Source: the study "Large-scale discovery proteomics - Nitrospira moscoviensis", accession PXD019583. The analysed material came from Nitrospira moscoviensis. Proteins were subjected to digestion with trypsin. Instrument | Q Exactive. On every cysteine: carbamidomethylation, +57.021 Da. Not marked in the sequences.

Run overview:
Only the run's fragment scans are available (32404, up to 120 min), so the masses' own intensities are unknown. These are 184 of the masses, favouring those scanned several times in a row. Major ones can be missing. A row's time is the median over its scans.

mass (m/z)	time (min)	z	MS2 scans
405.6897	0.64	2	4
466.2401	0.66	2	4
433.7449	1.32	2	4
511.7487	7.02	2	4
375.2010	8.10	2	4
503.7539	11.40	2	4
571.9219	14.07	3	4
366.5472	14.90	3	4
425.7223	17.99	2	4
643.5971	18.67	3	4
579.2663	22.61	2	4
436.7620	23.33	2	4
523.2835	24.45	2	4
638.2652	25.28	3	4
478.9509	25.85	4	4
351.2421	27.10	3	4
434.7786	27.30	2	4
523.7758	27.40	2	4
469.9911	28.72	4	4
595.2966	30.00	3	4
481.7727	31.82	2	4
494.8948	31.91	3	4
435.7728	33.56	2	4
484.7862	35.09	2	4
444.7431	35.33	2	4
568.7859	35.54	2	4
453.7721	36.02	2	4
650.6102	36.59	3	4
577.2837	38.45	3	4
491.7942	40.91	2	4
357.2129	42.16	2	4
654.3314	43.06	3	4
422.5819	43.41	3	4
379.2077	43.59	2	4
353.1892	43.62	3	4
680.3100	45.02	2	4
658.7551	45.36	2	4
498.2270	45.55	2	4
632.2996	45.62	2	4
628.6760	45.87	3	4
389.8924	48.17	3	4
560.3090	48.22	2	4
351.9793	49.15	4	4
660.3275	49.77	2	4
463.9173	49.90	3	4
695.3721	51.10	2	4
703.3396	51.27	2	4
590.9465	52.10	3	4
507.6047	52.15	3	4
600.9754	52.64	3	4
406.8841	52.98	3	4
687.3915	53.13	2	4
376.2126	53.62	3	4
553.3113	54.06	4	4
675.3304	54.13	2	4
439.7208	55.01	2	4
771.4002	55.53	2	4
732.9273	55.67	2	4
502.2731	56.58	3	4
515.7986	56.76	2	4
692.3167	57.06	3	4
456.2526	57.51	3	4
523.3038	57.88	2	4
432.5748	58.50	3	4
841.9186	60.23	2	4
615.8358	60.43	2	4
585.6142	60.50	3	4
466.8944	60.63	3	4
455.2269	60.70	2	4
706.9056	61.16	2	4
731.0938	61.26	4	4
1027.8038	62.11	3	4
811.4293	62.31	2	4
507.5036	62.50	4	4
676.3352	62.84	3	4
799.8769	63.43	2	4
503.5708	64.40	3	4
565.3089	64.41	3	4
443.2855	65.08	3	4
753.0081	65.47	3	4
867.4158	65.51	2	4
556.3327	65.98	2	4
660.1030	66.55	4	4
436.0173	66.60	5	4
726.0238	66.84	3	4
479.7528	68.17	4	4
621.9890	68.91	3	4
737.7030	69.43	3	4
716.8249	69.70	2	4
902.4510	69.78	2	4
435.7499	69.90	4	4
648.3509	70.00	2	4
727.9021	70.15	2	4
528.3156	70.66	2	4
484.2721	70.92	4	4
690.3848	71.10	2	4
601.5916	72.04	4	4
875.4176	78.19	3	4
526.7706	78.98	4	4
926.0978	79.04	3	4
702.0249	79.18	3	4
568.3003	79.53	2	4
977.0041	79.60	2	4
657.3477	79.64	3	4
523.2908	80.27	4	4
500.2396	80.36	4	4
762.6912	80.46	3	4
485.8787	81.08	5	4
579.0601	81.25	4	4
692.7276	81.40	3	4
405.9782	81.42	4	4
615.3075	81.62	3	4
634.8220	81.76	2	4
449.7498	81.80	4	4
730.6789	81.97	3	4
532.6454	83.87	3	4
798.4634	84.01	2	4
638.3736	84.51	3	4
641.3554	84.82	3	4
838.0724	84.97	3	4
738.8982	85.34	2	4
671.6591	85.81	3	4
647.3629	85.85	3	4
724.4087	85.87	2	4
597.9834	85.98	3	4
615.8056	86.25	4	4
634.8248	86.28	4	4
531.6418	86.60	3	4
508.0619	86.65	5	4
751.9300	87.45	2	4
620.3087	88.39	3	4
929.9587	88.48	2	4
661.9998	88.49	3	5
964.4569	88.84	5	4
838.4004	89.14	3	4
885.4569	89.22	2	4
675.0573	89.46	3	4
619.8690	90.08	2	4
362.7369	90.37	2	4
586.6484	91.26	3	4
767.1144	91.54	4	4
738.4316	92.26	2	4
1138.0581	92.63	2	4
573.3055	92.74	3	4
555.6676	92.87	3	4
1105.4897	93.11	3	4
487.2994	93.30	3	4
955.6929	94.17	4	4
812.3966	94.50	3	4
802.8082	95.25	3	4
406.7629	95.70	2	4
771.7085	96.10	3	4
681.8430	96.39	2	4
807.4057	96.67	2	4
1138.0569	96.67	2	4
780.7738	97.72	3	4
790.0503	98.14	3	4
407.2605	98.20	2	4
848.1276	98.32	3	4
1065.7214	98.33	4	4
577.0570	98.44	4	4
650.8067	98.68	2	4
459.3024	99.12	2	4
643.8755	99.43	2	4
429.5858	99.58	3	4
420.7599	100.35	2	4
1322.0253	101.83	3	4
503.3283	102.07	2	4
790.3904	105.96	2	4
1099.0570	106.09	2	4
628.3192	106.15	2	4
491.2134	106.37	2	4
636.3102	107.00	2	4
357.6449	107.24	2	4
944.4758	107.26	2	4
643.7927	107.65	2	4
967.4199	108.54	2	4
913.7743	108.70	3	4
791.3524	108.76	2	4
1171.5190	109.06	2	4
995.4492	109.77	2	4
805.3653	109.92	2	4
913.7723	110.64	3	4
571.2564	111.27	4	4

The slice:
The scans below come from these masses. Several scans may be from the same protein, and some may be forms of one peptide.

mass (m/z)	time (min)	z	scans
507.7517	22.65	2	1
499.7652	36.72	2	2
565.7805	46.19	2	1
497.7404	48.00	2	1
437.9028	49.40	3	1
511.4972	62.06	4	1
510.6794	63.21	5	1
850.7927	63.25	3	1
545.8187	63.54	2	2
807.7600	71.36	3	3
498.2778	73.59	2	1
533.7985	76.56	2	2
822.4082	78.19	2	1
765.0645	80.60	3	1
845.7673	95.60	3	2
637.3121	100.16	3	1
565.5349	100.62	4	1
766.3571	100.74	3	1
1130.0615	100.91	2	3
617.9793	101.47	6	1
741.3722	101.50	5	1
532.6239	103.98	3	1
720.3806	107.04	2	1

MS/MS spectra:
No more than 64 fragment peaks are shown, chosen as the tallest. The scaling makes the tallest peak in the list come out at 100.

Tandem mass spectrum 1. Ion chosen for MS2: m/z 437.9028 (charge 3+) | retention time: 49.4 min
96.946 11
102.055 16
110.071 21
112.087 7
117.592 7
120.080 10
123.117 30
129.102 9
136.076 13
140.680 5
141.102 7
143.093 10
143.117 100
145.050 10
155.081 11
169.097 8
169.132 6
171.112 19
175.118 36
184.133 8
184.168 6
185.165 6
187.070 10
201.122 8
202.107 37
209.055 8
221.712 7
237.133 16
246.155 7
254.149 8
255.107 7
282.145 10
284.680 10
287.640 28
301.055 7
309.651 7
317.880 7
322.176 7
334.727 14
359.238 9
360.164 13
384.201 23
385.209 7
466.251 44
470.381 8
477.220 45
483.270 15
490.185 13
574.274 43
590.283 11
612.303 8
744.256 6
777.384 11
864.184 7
Assignments:
y_1: 175.118
y_4: 477.220
y_5: 574.274
y_5++: 287.640
b_2: 237.133
b_3: 384.201
b_4: 483.270
imm. H: 110.071
imm. R-NH3: 112.087
imm. F: 120.080
Best hit: VHFVLAAPGMNR
ID confidence: secure
Runners-up: none found

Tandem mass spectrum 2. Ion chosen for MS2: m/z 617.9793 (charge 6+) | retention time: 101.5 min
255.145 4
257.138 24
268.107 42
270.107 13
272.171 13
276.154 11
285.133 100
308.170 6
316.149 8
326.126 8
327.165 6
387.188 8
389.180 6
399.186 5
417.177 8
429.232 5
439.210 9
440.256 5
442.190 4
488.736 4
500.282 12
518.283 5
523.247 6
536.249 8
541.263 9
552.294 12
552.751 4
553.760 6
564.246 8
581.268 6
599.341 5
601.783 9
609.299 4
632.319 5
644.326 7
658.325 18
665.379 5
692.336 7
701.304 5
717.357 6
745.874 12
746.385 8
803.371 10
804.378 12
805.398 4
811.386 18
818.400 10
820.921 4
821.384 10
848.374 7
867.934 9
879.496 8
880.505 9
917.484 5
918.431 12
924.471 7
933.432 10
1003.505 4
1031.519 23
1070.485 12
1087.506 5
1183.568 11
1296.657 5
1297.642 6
Assignments:
y_2: 276.154
y_4: 518.283
y_5: 632.319
y_6: 818.400
y_7: 933.432
y_8: 1070.485
y_9: 1183.568
y_10: 1296.657
y_11++: 717.357
y_12++: 745.874
y_13++: 811.386
y_13+++: 541.263
y_14++: 867.934
y_15++: 924.471
y_17++: 1031.519
b_2: 285.133
b_4: 439.210
b_6: 701.304
b_7: 848.374
b_8++: 488.736
b_10++: 601.783
b_11++: 658.325
y_3-H2O: 387.188
b_9-H2O: 1087.506
b_11-H2O: 1297.642
a_2: 257.138
int PGD: 270.107
int GHI: 308.170
int TDV: 316.149
int MGH: 326.126
int PQT: 327.165
int PGDF: 417.177
int TDVL: 429.232
int PQTD: 442.190
int PGDFF: 564.246
int PGDFFK: 692.336
Best hit: FHPGDFFKEPLPQTDVLIMGHILHDWNLEEK
ID confidence: secure
Runners-up: none found

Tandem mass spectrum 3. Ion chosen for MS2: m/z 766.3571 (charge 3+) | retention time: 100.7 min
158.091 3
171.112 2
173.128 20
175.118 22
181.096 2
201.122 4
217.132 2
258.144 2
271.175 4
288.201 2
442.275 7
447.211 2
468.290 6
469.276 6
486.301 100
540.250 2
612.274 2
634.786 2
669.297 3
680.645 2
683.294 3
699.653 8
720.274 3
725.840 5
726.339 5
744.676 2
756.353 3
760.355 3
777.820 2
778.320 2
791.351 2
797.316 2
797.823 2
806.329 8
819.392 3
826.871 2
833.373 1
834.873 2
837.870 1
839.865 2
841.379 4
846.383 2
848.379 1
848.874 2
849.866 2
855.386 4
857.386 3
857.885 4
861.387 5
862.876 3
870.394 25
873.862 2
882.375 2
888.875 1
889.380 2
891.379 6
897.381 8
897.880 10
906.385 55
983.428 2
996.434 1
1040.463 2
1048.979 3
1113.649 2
Assignments:
y_1: 175.118
y_2: 288.201
y_4: 486.301
y_15++: 841.379
y_18+++: 680.645
y_19++: 1048.979
y_19+++: 699.653
b_2: 201.122
b_3: 258.144
y_1-NH3: 158.091
y_2-NH3: 271.175
y_4-H2O: 468.290
y_4-NH3: 469.276
y_19-NH3++: 1040.463
a_2: 173.128
p-H2O+++: 760.355
int LG: 171.112
Best hit: SLGPFNPGIWSGNIMSDPTLR + a calcium ion in place of two protons (+37.947 Da) (site open)
ID confidence: uncertain
Runners-up: none found

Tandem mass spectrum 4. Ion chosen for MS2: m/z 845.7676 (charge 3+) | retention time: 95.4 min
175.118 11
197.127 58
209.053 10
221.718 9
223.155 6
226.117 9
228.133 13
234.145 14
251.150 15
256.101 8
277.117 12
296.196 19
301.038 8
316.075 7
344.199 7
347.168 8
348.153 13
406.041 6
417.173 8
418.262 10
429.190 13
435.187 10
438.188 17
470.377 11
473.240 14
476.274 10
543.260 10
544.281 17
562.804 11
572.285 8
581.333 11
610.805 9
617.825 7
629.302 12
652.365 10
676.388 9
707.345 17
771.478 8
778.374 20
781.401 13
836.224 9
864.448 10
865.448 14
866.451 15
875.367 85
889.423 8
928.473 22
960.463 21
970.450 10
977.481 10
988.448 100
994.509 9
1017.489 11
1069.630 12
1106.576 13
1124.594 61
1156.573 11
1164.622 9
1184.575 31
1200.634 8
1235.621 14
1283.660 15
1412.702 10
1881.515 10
Assignments:
y_2: 234.145
y_4: 418.262
y_5: 581.333
y_6: 652.365
y_7: 781.401
y_8: 928.473
y_10: 1124.594
y_10++: 562.804
b_2: 251.150
b_5: 572.285
b_6: 629.302
b_8: 875.367
b_8++: 438.188
b_9: 988.448
b_10++: 543.260
b_11: 1184.575
b_12: 1283.660
y_10-H2O: 1106.576
y_11-NH3: 1235.621
y_11-H2O++: 617.825
b_8-H2O++: 429.190
b_9-H2O: 970.450
a_2: 223.155
a_9: 960.463
a_11: 1156.573
int PV: 197.127
int QP: 226.117
int VQ: 228.133
int FE: 277.117
int PVV: 296.196
int PVF: 344.199
int FEA: 348.153
int EAYA: 435.187
int PVFE: 473.240
Best hit: HLTGYGMDLPVVQPVFEAYAISK
ID confidence: secure
Runners-up: none found

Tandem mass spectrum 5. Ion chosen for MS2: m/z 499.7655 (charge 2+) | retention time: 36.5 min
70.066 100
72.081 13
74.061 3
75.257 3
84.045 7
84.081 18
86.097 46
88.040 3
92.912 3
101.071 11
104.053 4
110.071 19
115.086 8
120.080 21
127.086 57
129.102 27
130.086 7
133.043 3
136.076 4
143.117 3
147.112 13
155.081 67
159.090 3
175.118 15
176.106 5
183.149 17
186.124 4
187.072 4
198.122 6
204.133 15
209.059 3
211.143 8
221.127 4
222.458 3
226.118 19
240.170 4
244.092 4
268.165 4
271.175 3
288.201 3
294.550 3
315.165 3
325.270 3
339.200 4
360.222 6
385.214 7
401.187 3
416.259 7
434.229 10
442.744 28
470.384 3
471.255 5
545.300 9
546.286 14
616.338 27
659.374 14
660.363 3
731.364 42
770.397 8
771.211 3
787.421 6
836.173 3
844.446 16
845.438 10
Assignments:
y_1: 175.118
y_2: 288.201
y_3: 416.259
y_4: 545.300
y_5: 616.338
y_6: 731.364
y_7: 844.446
y_8++: 471.255
b_2: 155.081
b_3: 268.165
y_2-NH3: 271.175
a_2: 127.086
a_3: 240.170
int DA: 187.072
imm. P: 70.066
imm. E-H2O: 84.045
imm. L/I: 86.097
imm. D: 88.040
imm. Q: 101.071
Best hit: GPLDAEQLR
ID confidence: secure
Runners-up: none found
Likely also present: LPQIGEGVGK (2+, m/z 499.29): y_1 147.112, y_2 204.133, b_2 211.143, b_3 339.200, y_4 360.222, y_6 546.286, y_8 787.421

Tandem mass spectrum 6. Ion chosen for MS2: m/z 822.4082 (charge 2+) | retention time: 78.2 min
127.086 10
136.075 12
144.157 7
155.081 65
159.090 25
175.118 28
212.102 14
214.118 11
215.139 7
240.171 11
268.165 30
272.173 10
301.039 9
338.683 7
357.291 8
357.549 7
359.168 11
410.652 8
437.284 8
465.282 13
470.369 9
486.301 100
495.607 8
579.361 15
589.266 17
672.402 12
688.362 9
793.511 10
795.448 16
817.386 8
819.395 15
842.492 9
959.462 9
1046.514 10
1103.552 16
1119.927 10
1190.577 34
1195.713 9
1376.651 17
Assignments:
y_1: 175.118
y_4: 486.301
y_6: 688.362
y_7: 819.395
y_9: 1046.514
y_10: 1103.552
y_11: 1190.577
y_12: 1376.651
b_2: 155.081
b_3: 268.165
a_2: 127.086
a_3: 240.171
int TL: 215.139
imm. W: 159.090
Best hit: PGIWSGNIMSDPTLR
ID confidence: secure
Runners-up: none found

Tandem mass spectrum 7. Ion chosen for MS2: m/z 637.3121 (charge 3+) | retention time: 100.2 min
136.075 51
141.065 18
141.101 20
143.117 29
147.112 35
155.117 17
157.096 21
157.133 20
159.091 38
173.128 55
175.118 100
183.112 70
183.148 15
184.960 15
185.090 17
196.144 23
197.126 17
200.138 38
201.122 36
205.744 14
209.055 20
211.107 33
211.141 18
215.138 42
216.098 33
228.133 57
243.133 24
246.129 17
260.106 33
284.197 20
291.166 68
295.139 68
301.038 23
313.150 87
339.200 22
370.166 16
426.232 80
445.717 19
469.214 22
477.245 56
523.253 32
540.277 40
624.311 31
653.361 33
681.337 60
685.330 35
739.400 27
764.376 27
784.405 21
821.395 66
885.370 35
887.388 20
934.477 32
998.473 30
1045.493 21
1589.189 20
Assignments:
y_1: 147.112
y_3: 291.166
y_4: 477.245
y_5: 624.311
y_6: 681.337
y_9: 998.473
b_2: 228.133
b_5: 540.277
b_6: 653.361
b_7: 784.405
y_7-CH4SO: 764.376
y_8-CH4SO: 821.395
y_9-CH4SO: 934.477
b_2-NH3: 211.107
b_5-NH3: 523.253
a_2: 200.138
int PSQ-H2O: 295.139
int PSQ: 313.150
int PSQI: 426.232
int PSQIMQ: 685.330
imm. W: 159.091
Best hit: LNPSQIMQLGM[Oxidation]GFWGSK
ID confidence: secure
Runners-up: none found

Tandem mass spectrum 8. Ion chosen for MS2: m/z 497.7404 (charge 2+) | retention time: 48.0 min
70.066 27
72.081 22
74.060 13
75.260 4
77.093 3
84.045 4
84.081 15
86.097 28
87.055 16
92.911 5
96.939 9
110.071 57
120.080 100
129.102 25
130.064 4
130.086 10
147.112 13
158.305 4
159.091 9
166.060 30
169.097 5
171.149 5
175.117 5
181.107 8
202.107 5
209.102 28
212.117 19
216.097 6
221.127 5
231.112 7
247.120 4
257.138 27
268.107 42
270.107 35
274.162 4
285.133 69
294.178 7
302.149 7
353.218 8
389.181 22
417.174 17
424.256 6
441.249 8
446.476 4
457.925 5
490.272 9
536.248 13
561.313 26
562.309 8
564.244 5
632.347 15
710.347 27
Assignments:
y_1: 147.112
y_2: 294.178
y_3: 441.249
y_6: 710.347
b_2: 285.133
y_1-H2O: 129.102
y_1-NH3: 130.086
a_2: 257.138
int PGD: 270.107
int PGDF: 417.174
int PGDFF: 564.244
imm. P: 70.066
imm. K-NH3: 84.081
imm. H: 110.071
imm. F: 120.080
Best hit: FHPGDFFK
ID confidence: secure
Runners-up: none found

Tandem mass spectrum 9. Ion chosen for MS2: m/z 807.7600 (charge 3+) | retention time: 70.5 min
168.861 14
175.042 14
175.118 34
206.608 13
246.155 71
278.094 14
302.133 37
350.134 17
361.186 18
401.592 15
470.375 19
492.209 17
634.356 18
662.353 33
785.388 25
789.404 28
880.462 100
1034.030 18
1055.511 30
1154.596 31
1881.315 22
Assignments:
y_1: 175.118
y_2: 246.155
y_3: 361.186
y_7: 789.404
y_9: 1055.511
y_10: 1154.596
y_17++: 880.462
b_6: 662.353
b_13++: 634.356
int AYD: 350.134
Best hit: KAYDALPPGGALIVHESLIDDAR
ID confidence: probable
Runners-up: none found

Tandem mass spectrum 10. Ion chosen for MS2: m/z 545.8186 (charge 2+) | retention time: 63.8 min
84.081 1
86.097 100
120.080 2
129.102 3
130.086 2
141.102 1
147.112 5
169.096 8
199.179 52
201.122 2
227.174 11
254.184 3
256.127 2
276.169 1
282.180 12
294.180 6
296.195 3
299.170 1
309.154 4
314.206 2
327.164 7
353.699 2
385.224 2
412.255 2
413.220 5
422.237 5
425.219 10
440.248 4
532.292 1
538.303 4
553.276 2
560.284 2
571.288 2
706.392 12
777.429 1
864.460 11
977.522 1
Assignments:
y_1: 147.112
y_2: 294.180
y_3: 425.219
y_4: 538.303
y_6: 706.392
y_6++: 353.699
y_7: 777.429
y_8: 864.460
b_2: 227.174
b_3: 314.206
y_1-H2O: 129.102
y_1-NH3: 130.086
y_2-H2O: 276.169
b_3-H2O: 296.195
a_2: 199.179
int AP-CO: 141.102
int AP: 169.096
int IS: 201.122
int SAP: 256.127
int PAI: 282.180
int SAPA: 327.164
int PAIM: 413.220
int PAIMF: 560.284
imm. K-NH3: 84.081
imm. L/I: 86.097
imm. F: 120.080
Best hit: IISAPAIMFK
ID confidence: secure
Runners-up: none found

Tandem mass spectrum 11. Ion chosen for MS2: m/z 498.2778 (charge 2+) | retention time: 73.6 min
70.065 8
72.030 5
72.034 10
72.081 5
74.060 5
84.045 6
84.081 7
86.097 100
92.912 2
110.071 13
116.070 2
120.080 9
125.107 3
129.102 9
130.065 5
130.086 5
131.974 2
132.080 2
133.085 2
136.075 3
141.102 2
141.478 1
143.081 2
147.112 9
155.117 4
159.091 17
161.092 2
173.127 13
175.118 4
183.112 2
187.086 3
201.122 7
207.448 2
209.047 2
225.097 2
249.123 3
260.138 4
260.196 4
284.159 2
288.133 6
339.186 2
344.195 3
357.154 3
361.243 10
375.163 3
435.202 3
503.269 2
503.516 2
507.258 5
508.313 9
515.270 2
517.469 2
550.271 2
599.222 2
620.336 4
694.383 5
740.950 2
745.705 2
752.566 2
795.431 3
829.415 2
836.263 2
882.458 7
Assignments:
y_1: 147.112
y_2: 260.196
y_3: 361.243
y_4: 508.313
y_5: 694.383
y_6: 795.431
y_7: 882.458
b_2: 201.122
y_1-H2O: 129.102
y_1-NH3: 130.086
y_5-NH3++: 339.186
b_2-H2O: 183.112
b_3-H2O: 284.159
a_2: 173.127
int FT: 249.123
int TW-CO: 260.138
int TW: 288.133
int STW-H2O: 357.154
int STW: 375.163
int TWF: 435.202
imm. T: 74.060
imm. K-NH3: 84.081
imm. L/I: 86.097
imm. F: 120.080
imm. W: 159.091
Best hit: LSTWFTLK
ID confidence: secure
Runners-up: none found

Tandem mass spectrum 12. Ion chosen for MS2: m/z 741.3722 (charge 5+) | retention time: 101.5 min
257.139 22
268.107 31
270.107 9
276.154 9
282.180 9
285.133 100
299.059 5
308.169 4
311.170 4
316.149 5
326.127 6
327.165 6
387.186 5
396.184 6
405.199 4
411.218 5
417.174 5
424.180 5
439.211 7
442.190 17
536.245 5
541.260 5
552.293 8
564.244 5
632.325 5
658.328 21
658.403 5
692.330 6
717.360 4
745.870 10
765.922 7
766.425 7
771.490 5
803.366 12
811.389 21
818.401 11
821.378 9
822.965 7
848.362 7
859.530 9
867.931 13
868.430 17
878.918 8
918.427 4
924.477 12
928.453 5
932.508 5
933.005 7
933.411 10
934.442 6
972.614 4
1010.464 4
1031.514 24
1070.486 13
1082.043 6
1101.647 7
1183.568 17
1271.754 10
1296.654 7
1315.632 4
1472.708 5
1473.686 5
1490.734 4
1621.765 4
Same neutral mass as scan 2, in a different charge state and at about the same time. The peaks in common include scan 2's y_10, y_11++, y_12++, y_13++, y_13+++, y_14++, y_15++ and y_17++.
Assignments:
y_2: 276.154
y_3: 405.199
y_5: 632.325
y_6: 818.401
y_8: 1070.486
y_9: 1183.568
y_10: 1296.654
y_11++: 717.360
y_12: 1490.734
y_12++: 745.870
y_13: 1621.765
y_13++: 811.389
y_13+++: 541.260
y_14++: 867.931
y_15++: 924.477
y_17++: 1031.514
y_18++: 1082.043
b_2: 285.133
b_4: 439.211
b_7: 848.362
b_11: 1315.632
b_11++: 658.328
b_15++: 878.918
b_16++: 928.453
y_3-H2O: 387.186
y_12-H2O: 1472.708
a_2: 257.139
int PGD: 270.107
int GHI: 308.169
int TDV: 316.149
int MGH: 326.127
int PQT: 327.165
int PGDF: 417.174
int PQTD: 442.190
int PGDFF: 564.244
y_14++ isotope: 868.430
Best hit: FHPGDFFKEPLPQTDVLIMGHILHDWNLEEK
ID confidence: secure
Runners-up: none found

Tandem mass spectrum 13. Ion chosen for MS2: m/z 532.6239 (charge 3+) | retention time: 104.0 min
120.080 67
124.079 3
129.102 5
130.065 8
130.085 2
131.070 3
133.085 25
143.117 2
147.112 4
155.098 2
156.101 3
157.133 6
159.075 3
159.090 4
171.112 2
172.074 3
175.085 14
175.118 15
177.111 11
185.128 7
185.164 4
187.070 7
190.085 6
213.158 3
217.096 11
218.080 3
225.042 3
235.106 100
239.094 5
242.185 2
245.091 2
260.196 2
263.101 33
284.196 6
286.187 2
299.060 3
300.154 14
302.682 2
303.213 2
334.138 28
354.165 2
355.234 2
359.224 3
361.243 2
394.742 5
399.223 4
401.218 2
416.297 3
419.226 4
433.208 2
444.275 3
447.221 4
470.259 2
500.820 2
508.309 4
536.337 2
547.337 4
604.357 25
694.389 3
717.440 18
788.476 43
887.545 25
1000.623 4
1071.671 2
Assignments:
y_1: 175.118
y_2: 303.213
y_3: 416.297
y_4: 547.337
y_5: 604.357
y_5++: 302.682
y_6: 717.440
y_6++: 359.224
y_7: 788.476
y_7++: 394.742
y_8: 887.545
y_8++: 444.275
y_9: 1000.623
y_9++: 500.820
y_10: 1071.671
y_10++: 536.337
b_2: 263.101
y_2-NH3: 286.187
b_2-H2O: 245.091
a_2: 235.106
int VA-CO: 143.117
int AL-CO: 157.133
int DA-CO: 159.075
int VA: 171.112
int AL: 185.128
int LV-CO: 185.164
int DA: 187.070
int LV: 213.158
int LK: 242.185
int ALV: 284.196
int DAL: 300.154
int FDA: 334.138
int ALVA: 355.234
int DALV: 399.223
int FDAL: 447.221
imm. F: 120.080
Best hit: DFFDALVALGMLKR
ID confidence: secure
Runners-up: none found

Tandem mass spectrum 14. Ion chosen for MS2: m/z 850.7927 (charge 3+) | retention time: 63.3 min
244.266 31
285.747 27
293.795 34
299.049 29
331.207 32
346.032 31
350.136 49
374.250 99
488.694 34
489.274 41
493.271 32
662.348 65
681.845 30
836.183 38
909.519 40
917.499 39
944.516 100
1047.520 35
Assignments:
y_3: 374.250
y_4: 489.274
y_8: 917.499
y_18++: 944.516
b_6: 662.348
int AYD: 350.136
int PPGGAL: 493.271
Best hit: KAYDALPPGGALIVHESLIDDARK via the M+1 peak
ID confidence: uncertain
Runners-up: none found

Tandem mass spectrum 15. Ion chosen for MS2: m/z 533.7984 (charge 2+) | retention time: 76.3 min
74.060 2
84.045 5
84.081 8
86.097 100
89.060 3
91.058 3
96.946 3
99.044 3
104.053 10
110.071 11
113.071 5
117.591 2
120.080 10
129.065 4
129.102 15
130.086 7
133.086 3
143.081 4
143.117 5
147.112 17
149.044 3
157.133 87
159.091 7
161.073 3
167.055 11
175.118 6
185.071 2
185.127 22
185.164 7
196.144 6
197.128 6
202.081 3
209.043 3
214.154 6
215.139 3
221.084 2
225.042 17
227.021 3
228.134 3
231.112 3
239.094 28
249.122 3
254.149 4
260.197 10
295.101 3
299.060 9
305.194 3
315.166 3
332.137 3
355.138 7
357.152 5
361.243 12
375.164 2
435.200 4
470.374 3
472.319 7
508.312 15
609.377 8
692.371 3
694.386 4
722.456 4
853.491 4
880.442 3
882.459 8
Relative to scan 11, the neutral mass is about 71.04 Da heavier. The peaks in common include that scan's y_1, y_2, y_3, y_4, y_5 and y_7.
Assignments:
y_1: 147.112
y_2: 260.197
y_3: 361.243
y_4: 508.312
y_5: 694.386
y_7: 882.459
b_2: 185.127
y_1-H2O: 129.102
y_1-NH3: 130.086
b_3-H2O: 254.149
a_2: 157.133
int TL-H2O: 197.128
int TL: 215.139
int FT-H2O: 231.112
int FT: 249.122
int STW-H2O: 357.152
int STW: 375.164
int TWF: 435.200
imm. T: 74.060
imm. K-NH3: 84.081
imm. L/I: 86.097
imm. F: 120.080
imm. W: 159.091
Best hit: ALSTWFTLK
ID confidence: secure
Runners-up: none found

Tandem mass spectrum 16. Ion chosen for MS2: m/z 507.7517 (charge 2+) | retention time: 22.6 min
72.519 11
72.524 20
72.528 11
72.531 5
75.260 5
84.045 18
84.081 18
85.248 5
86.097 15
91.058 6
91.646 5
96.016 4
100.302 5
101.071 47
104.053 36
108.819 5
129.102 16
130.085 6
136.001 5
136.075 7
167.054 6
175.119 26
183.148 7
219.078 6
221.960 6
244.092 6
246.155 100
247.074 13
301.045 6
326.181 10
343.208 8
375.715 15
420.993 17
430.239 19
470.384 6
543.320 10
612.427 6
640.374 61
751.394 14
Assignments:
y_1: 175.119
y_2: 246.155
y_3: 343.208
y_4: 430.239
y_5: 543.320
y_6: 640.374
b_2: 247.074
y_3-NH3: 326.181
y_7-H2O++: 375.715
a_2: 219.078
int DQ: 244.092
imm. Q-NH3: 84.045
imm. L/I: 86.097
imm. Q: 101.071
imm. M: 104.053
Best hit: MDQPISPAR
ID confidence: secure
Runners-up: none found

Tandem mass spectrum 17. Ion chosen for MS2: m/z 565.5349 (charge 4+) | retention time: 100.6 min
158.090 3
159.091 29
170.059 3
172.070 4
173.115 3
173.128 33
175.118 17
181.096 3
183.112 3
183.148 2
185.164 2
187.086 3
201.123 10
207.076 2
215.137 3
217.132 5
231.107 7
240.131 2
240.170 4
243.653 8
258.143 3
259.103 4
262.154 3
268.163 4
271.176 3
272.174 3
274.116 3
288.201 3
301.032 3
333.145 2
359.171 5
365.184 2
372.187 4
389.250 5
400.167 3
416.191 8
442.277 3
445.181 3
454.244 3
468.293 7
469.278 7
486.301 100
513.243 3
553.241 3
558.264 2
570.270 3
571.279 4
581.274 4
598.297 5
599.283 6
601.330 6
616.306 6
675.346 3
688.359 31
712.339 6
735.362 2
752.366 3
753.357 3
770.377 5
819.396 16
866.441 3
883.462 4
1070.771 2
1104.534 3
Relative to scan 6, the neutral mass is about 615.31 Da heavier. Shared peaks include scan 6's y_1, y_4, y_6 and y_7. Shifted by that mass: scan 6's b_2 to 770.377 (b_8 here), b_3 to 883.462 (b_9 here).
Assignments:
y_1: 175.118
y_2: 288.201
y_3: 389.250
y_4: 486.301
y_4++: 243.653
y_5: 601.330
y_6: 688.359
y_7: 819.396
b_2: 201.123
b_3: 258.143
b_6: 616.306
b_8: 770.377
b_9: 883.462
y_1-NH3: 158.090
y_2-NH3: 271.176
y_4-H2O: 468.293
y_4-NH3: 469.278
b_2-H2O: 183.112
b_3-H2O: 240.131
b_6-H2O: 598.297
b_6-NH3: 599.283
b_8-H2O: 752.366
b_8-NH3: 753.357
b_9-NH3: 866.441
a_2: 173.128
int GN: 172.070
int TL: 215.137
int SGN: 259.103
int LGP: 268.163
int WS: 274.116
int PFN: 359.171
int SGNI: 372.187
int GPFN: 416.191
int WSGN: 445.181
int PGIW: 454.244
int PFNPG: 513.243
imm. W: 159.091
Best hit: SLGPFNPGIWSGNIMSDPTLR
ID confidence: secure
Runners-up: none found

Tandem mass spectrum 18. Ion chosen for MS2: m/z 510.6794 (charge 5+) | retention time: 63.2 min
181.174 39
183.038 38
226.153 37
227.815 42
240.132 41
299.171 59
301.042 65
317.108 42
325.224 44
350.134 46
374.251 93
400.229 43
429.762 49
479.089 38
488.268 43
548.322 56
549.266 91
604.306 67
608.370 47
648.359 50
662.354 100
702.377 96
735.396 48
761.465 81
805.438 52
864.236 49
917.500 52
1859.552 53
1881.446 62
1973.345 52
Relative to scan 9, the neutral mass is about 128.10 Da heavier. Shared peaks include scan 9's b_6. Shifted by that mass: scan 9's y_2 to 374.251 (y_3 here), y_7 to 917.500 (y_8 here).
Assignments:
y_3: 374.251
y_5: 604.306
y_8: 917.500
b_5: 549.266
b_6: 662.354
int GGAL: 299.171
int AYD: 350.134
Best hit: KAYDALPPGGALIVHESLIDDARK
ID confidence: uncertain
Runners-up: none found

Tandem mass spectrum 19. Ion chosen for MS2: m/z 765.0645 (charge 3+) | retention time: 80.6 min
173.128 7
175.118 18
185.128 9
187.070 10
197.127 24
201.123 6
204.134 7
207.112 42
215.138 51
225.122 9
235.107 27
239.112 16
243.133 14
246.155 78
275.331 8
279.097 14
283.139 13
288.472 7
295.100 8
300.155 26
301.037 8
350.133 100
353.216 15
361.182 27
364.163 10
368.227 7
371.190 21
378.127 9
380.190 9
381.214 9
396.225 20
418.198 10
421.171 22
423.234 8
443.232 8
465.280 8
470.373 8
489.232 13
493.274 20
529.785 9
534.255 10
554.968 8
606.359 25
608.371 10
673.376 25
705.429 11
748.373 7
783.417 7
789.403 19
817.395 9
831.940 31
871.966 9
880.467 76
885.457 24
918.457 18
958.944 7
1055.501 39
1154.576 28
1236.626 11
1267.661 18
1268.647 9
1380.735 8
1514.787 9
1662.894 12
Compared with scan 9, this peptide measures about 128.09 Da lighter. Recurring here: that scan's y_1, y_2, y_3, y_7, y_9, y_10 and y_17++. Moved by the same mass: that scan's b_6 to 534.255 (b_5 here).
Assignments:
y_1: 175.118
y_2: 246.155
y_3: 361.182
y_7: 789.403
y_8: 918.457
y_9: 1055.501
y_10: 1154.576
y_11: 1267.661
y_12: 1380.735
y_15++: 783.417
y_16++: 831.940
y_17++: 880.467
b_2: 235.107
b_3: 350.133
b_4: 421.171
b_5: 534.255
a_2: 207.112
int SL-CO: 173.128
int AL: 185.128
int DA: 187.070
int SL: 201.123
int YD: 279.097
int PGGA: 283.139
int PPGGA: 380.190
int PGGAL: 396.225
int PPGGAL: 493.274
Best hit: AYDALPPGGALIVHESLIDDAR
ID confidence: secure
Runners-up: none found
Likely also present: EIGVMPEHPGPPPENNQGFFPDHLFTR (4+, m/z 765.62): b_2 243.133, b_3 300.155, y_3 423.234, y_5 673.376, y_7 885.457

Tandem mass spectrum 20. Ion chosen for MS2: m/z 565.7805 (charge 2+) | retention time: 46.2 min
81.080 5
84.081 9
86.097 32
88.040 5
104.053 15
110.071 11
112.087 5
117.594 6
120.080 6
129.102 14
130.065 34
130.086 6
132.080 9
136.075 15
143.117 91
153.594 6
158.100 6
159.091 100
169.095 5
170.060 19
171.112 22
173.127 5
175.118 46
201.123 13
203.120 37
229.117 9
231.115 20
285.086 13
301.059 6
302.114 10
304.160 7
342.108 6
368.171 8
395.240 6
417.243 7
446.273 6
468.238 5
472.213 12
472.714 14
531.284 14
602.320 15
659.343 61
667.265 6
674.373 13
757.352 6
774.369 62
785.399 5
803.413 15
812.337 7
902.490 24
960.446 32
Assignments:
y_1: 175.118
y_2: 304.160
y_3: 417.243
y_4: 531.284
y_5: 602.320
y_6: 659.343
y_7: 774.369
y_8: 960.446
b_2: 171.112
b_4: 472.213
y_7-NH3: 757.352
a_2: 143.117
int WD: 302.114
imm. L/I: 86.097
imm. D: 88.040
imm. R-NH3: 112.087
imm. W: 159.091
Best hit: AVWDGANIER
ID confidence: secure
Runners-up: none found

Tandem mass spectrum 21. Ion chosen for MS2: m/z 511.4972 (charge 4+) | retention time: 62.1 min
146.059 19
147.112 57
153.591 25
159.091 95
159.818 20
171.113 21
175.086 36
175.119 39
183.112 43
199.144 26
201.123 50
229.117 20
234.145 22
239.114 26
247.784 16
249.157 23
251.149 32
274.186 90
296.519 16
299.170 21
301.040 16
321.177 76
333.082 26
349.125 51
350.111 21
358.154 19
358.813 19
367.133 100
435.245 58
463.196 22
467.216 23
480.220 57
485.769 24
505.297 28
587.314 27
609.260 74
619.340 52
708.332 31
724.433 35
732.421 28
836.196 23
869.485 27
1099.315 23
Assignments: nothing assigned
Best hit: no confident match

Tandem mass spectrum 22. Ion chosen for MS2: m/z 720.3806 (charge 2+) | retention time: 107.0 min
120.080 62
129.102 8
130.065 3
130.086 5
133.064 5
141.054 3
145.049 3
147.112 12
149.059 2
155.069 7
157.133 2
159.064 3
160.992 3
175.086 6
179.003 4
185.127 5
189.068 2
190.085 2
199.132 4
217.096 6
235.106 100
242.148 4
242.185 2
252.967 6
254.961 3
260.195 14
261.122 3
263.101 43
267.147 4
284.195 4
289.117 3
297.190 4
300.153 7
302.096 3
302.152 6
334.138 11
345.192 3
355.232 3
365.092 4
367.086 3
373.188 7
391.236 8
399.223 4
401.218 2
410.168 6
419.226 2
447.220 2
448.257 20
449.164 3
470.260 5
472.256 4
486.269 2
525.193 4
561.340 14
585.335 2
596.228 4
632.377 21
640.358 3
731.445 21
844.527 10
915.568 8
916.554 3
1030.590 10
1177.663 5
Compared with scan 13, this peptide measures about 156.10 Da lighter. Shared peaks include that scan's b_2. Shifted by that mass: that scan's y_2 to 147.112 (y_1 here), y_3 to 260.195 (y_2 here), y_4 to 391.236 (y_3 here), y_5 to 448.257 (y_4 here), y_6 to 561.340 (y_5 here).
Assignments:
y_1: 147.112
y_2: 260.195
y_3: 391.236
y_4: 448.257
y_5: 561.340
y_6: 632.377
y_7: 731.445
y_8: 844.527
y_9: 915.568
y_10: 1030.590
y_11: 1177.663
b_2: 263.101
b_3: 410.168
b_4: 525.193
b_5: 596.228
y_1-H2O: 129.102
y_1-NH3: 130.086
y_2-H2O: 242.185
a_2: 235.106
int AL-CO: 157.133
int AL: 185.127
int GM: 189.068
int ALG: 242.148
int ALV: 284.195
int DAL: 300.153
int LGM: 302.152
int FDA: 334.138
int ALVA: 355.232
int ALGM: 373.188
int DALV: 399.223
int FDAL: 447.220
imm. F: 120.080
Best hit: DFFDALVALGMLK
ID confidence: secure
Runners-up: none found

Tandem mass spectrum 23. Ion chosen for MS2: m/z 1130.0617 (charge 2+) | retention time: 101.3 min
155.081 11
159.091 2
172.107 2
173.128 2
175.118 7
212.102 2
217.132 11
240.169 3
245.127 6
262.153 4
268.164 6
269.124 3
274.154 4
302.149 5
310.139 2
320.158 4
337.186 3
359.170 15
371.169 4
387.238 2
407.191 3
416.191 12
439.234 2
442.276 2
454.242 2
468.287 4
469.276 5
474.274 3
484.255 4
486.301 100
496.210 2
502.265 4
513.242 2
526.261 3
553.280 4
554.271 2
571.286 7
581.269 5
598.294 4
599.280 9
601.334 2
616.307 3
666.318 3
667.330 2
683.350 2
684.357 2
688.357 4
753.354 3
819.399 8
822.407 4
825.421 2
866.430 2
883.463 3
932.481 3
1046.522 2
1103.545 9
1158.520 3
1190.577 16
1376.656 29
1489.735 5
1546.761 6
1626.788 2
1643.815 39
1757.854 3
The same neutral mass as scan 17, at another charge. The peaks in common include that scan's b_6, b_9, y_1, y_4, y_6 and y_7.
Assignments:
y_1: 175.118
y_4: 486.301
y_6: 688.357
y_7: 819.399
y_8: 932.481
y_9: 1046.522
y_10: 1103.545
y_11: 1190.577
y_12: 1376.656
y_13: 1489.735
y_14: 1546.761
y_15: 1643.815
y_15++: 822.407
y_16: 1757.854
b_5: 502.265
b_6: 616.307
b_9: 883.463
y_4-H2O: 468.287
y_4-NH3: 469.276
y_15-NH3: 1626.788
b_4-H2O: 337.186
b_5-H2O: 484.255
b_6-H2O: 598.294
b_6-NH3: 599.280
b_8-NH3: 753.354
b_9-NH3: 866.430
a_2: 173.128
int GP: 155.081
int NP: 212.102
int PF-CO: 217.132
int PF: 245.127
int LGP: 268.164
int NPG: 269.124
int GPF: 302.149
int PFN: 359.170
int GPFN: 416.191
int PGIW: 454.242
int PFNPG: 513.242
imm. W: 159.091
Best hit: SLGPFNPGIWSGNIMSDPTLR
ID confidence: secure
Runners-up: none found

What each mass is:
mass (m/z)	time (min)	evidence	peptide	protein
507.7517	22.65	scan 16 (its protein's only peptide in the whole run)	MDQPISPAR	Uncharacterized protein (A0A0K2G6I1) (rests on one peptide)
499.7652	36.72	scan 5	GPLDAEQLR	tcmO
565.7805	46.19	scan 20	AVWDGANIER	Putative Nitrite oxidoreductase, membrane subunit (A0A0K2GGE5)
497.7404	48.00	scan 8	FHPGDFFK	tcmO
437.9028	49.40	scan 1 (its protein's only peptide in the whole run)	VHFVLAAPGMNR	Lipoprotein (A0A0K2GBJ4) (rests on one peptide)
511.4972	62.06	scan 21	not assigned	-
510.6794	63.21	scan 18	KAYDALPPGGALIVHESLIDDARK (uncertain)	tcmO, if the peptide is right
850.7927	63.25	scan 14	KAYDALPPGGALIVHESLIDDARK via the M+1 peak (uncertain)	tcmO, if the peptide is right
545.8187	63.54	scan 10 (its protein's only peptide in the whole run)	IISAPAIMFK	Putative regulatory protein FmdB zinc ribbon domain-containing protein (A0A0K2GD03) (rests on one peptide)
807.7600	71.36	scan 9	KAYDALPPGGALIVHESLIDDAR	tcmO
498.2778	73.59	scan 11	LSTWFTLK	Putative Nitrite oxidoreductase, membrane subunit (A0A0K2GGE5)
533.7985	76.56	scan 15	ALSTWFTLK	Putative Nitrite oxidoreductase, membrane subunit (A0A0K2GGE5)
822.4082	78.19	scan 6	PGIWSGNIMSDPTLR	Putative Nitrite oxidoreductase, membrane subunit (A0A0K2GGE5)
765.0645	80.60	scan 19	AYDALPPGGALIVHESLIDDAR	tcmO
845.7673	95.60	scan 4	HLTGYGMDLPVVQPVFEAYAISK	tcmO
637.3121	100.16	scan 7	LNPSQIMQLGM[Oxidation]GFWGSK	tcmO
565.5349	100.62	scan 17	SLGPFNPGIWSGNIMSDPTLR	Putative Nitrite oxidoreductase, membrane subunit (A0A0K2GGE5)
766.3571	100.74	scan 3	SLGPFNPGIWSGNIMSDPTLR and a calcium ion in place of two protons (+37.947 Da), position not fixed by the fragments (only a guess)	Putative Nitrite oxidoreductase, membrane subunit (A0A0K2GGE5), if the peptide is right
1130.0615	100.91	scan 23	SLGPFNPGIWSGNIMSDPTLR	Putative Nitrite oxidoreductase, membrane subunit (A0A0K2GGE5)
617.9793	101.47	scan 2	FHPGDFFKEPLPQTDVLIMGHILHDWNLEEK	tcmO
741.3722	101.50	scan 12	FHPGDFFKEPLPQTDVLIMGHILHDWNLEEK	tcmO
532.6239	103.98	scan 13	DFFDALVALGMLKR	tcmO
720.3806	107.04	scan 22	DFFDALVALGMLK	tcmO

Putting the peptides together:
- Scans 2, 4, 5, 7, 8, 9, 12, 13, 19 and 22: 9 peptides of Tetracenomycin polyketide synthesis 8-O-methyl transferase TcmO (tcmO, A0A0K2GC41). These scans cover residues 6-22, 39-47, 59-72, 193-215, 223-253 and 259-281 of its 337 residues. Scans 14 and 18 may belong here too.
- Scans 6, 11, 15, 17, 20 and 23: 5 peptides of Putative Nitrite oxidoreductase, membrane subunit (NITMOv2_3624, A0A0K2GGE5). These scans cover residues 199-219, 293-302 and 307-315 of its 316 residues. Scan 3 may belong here too.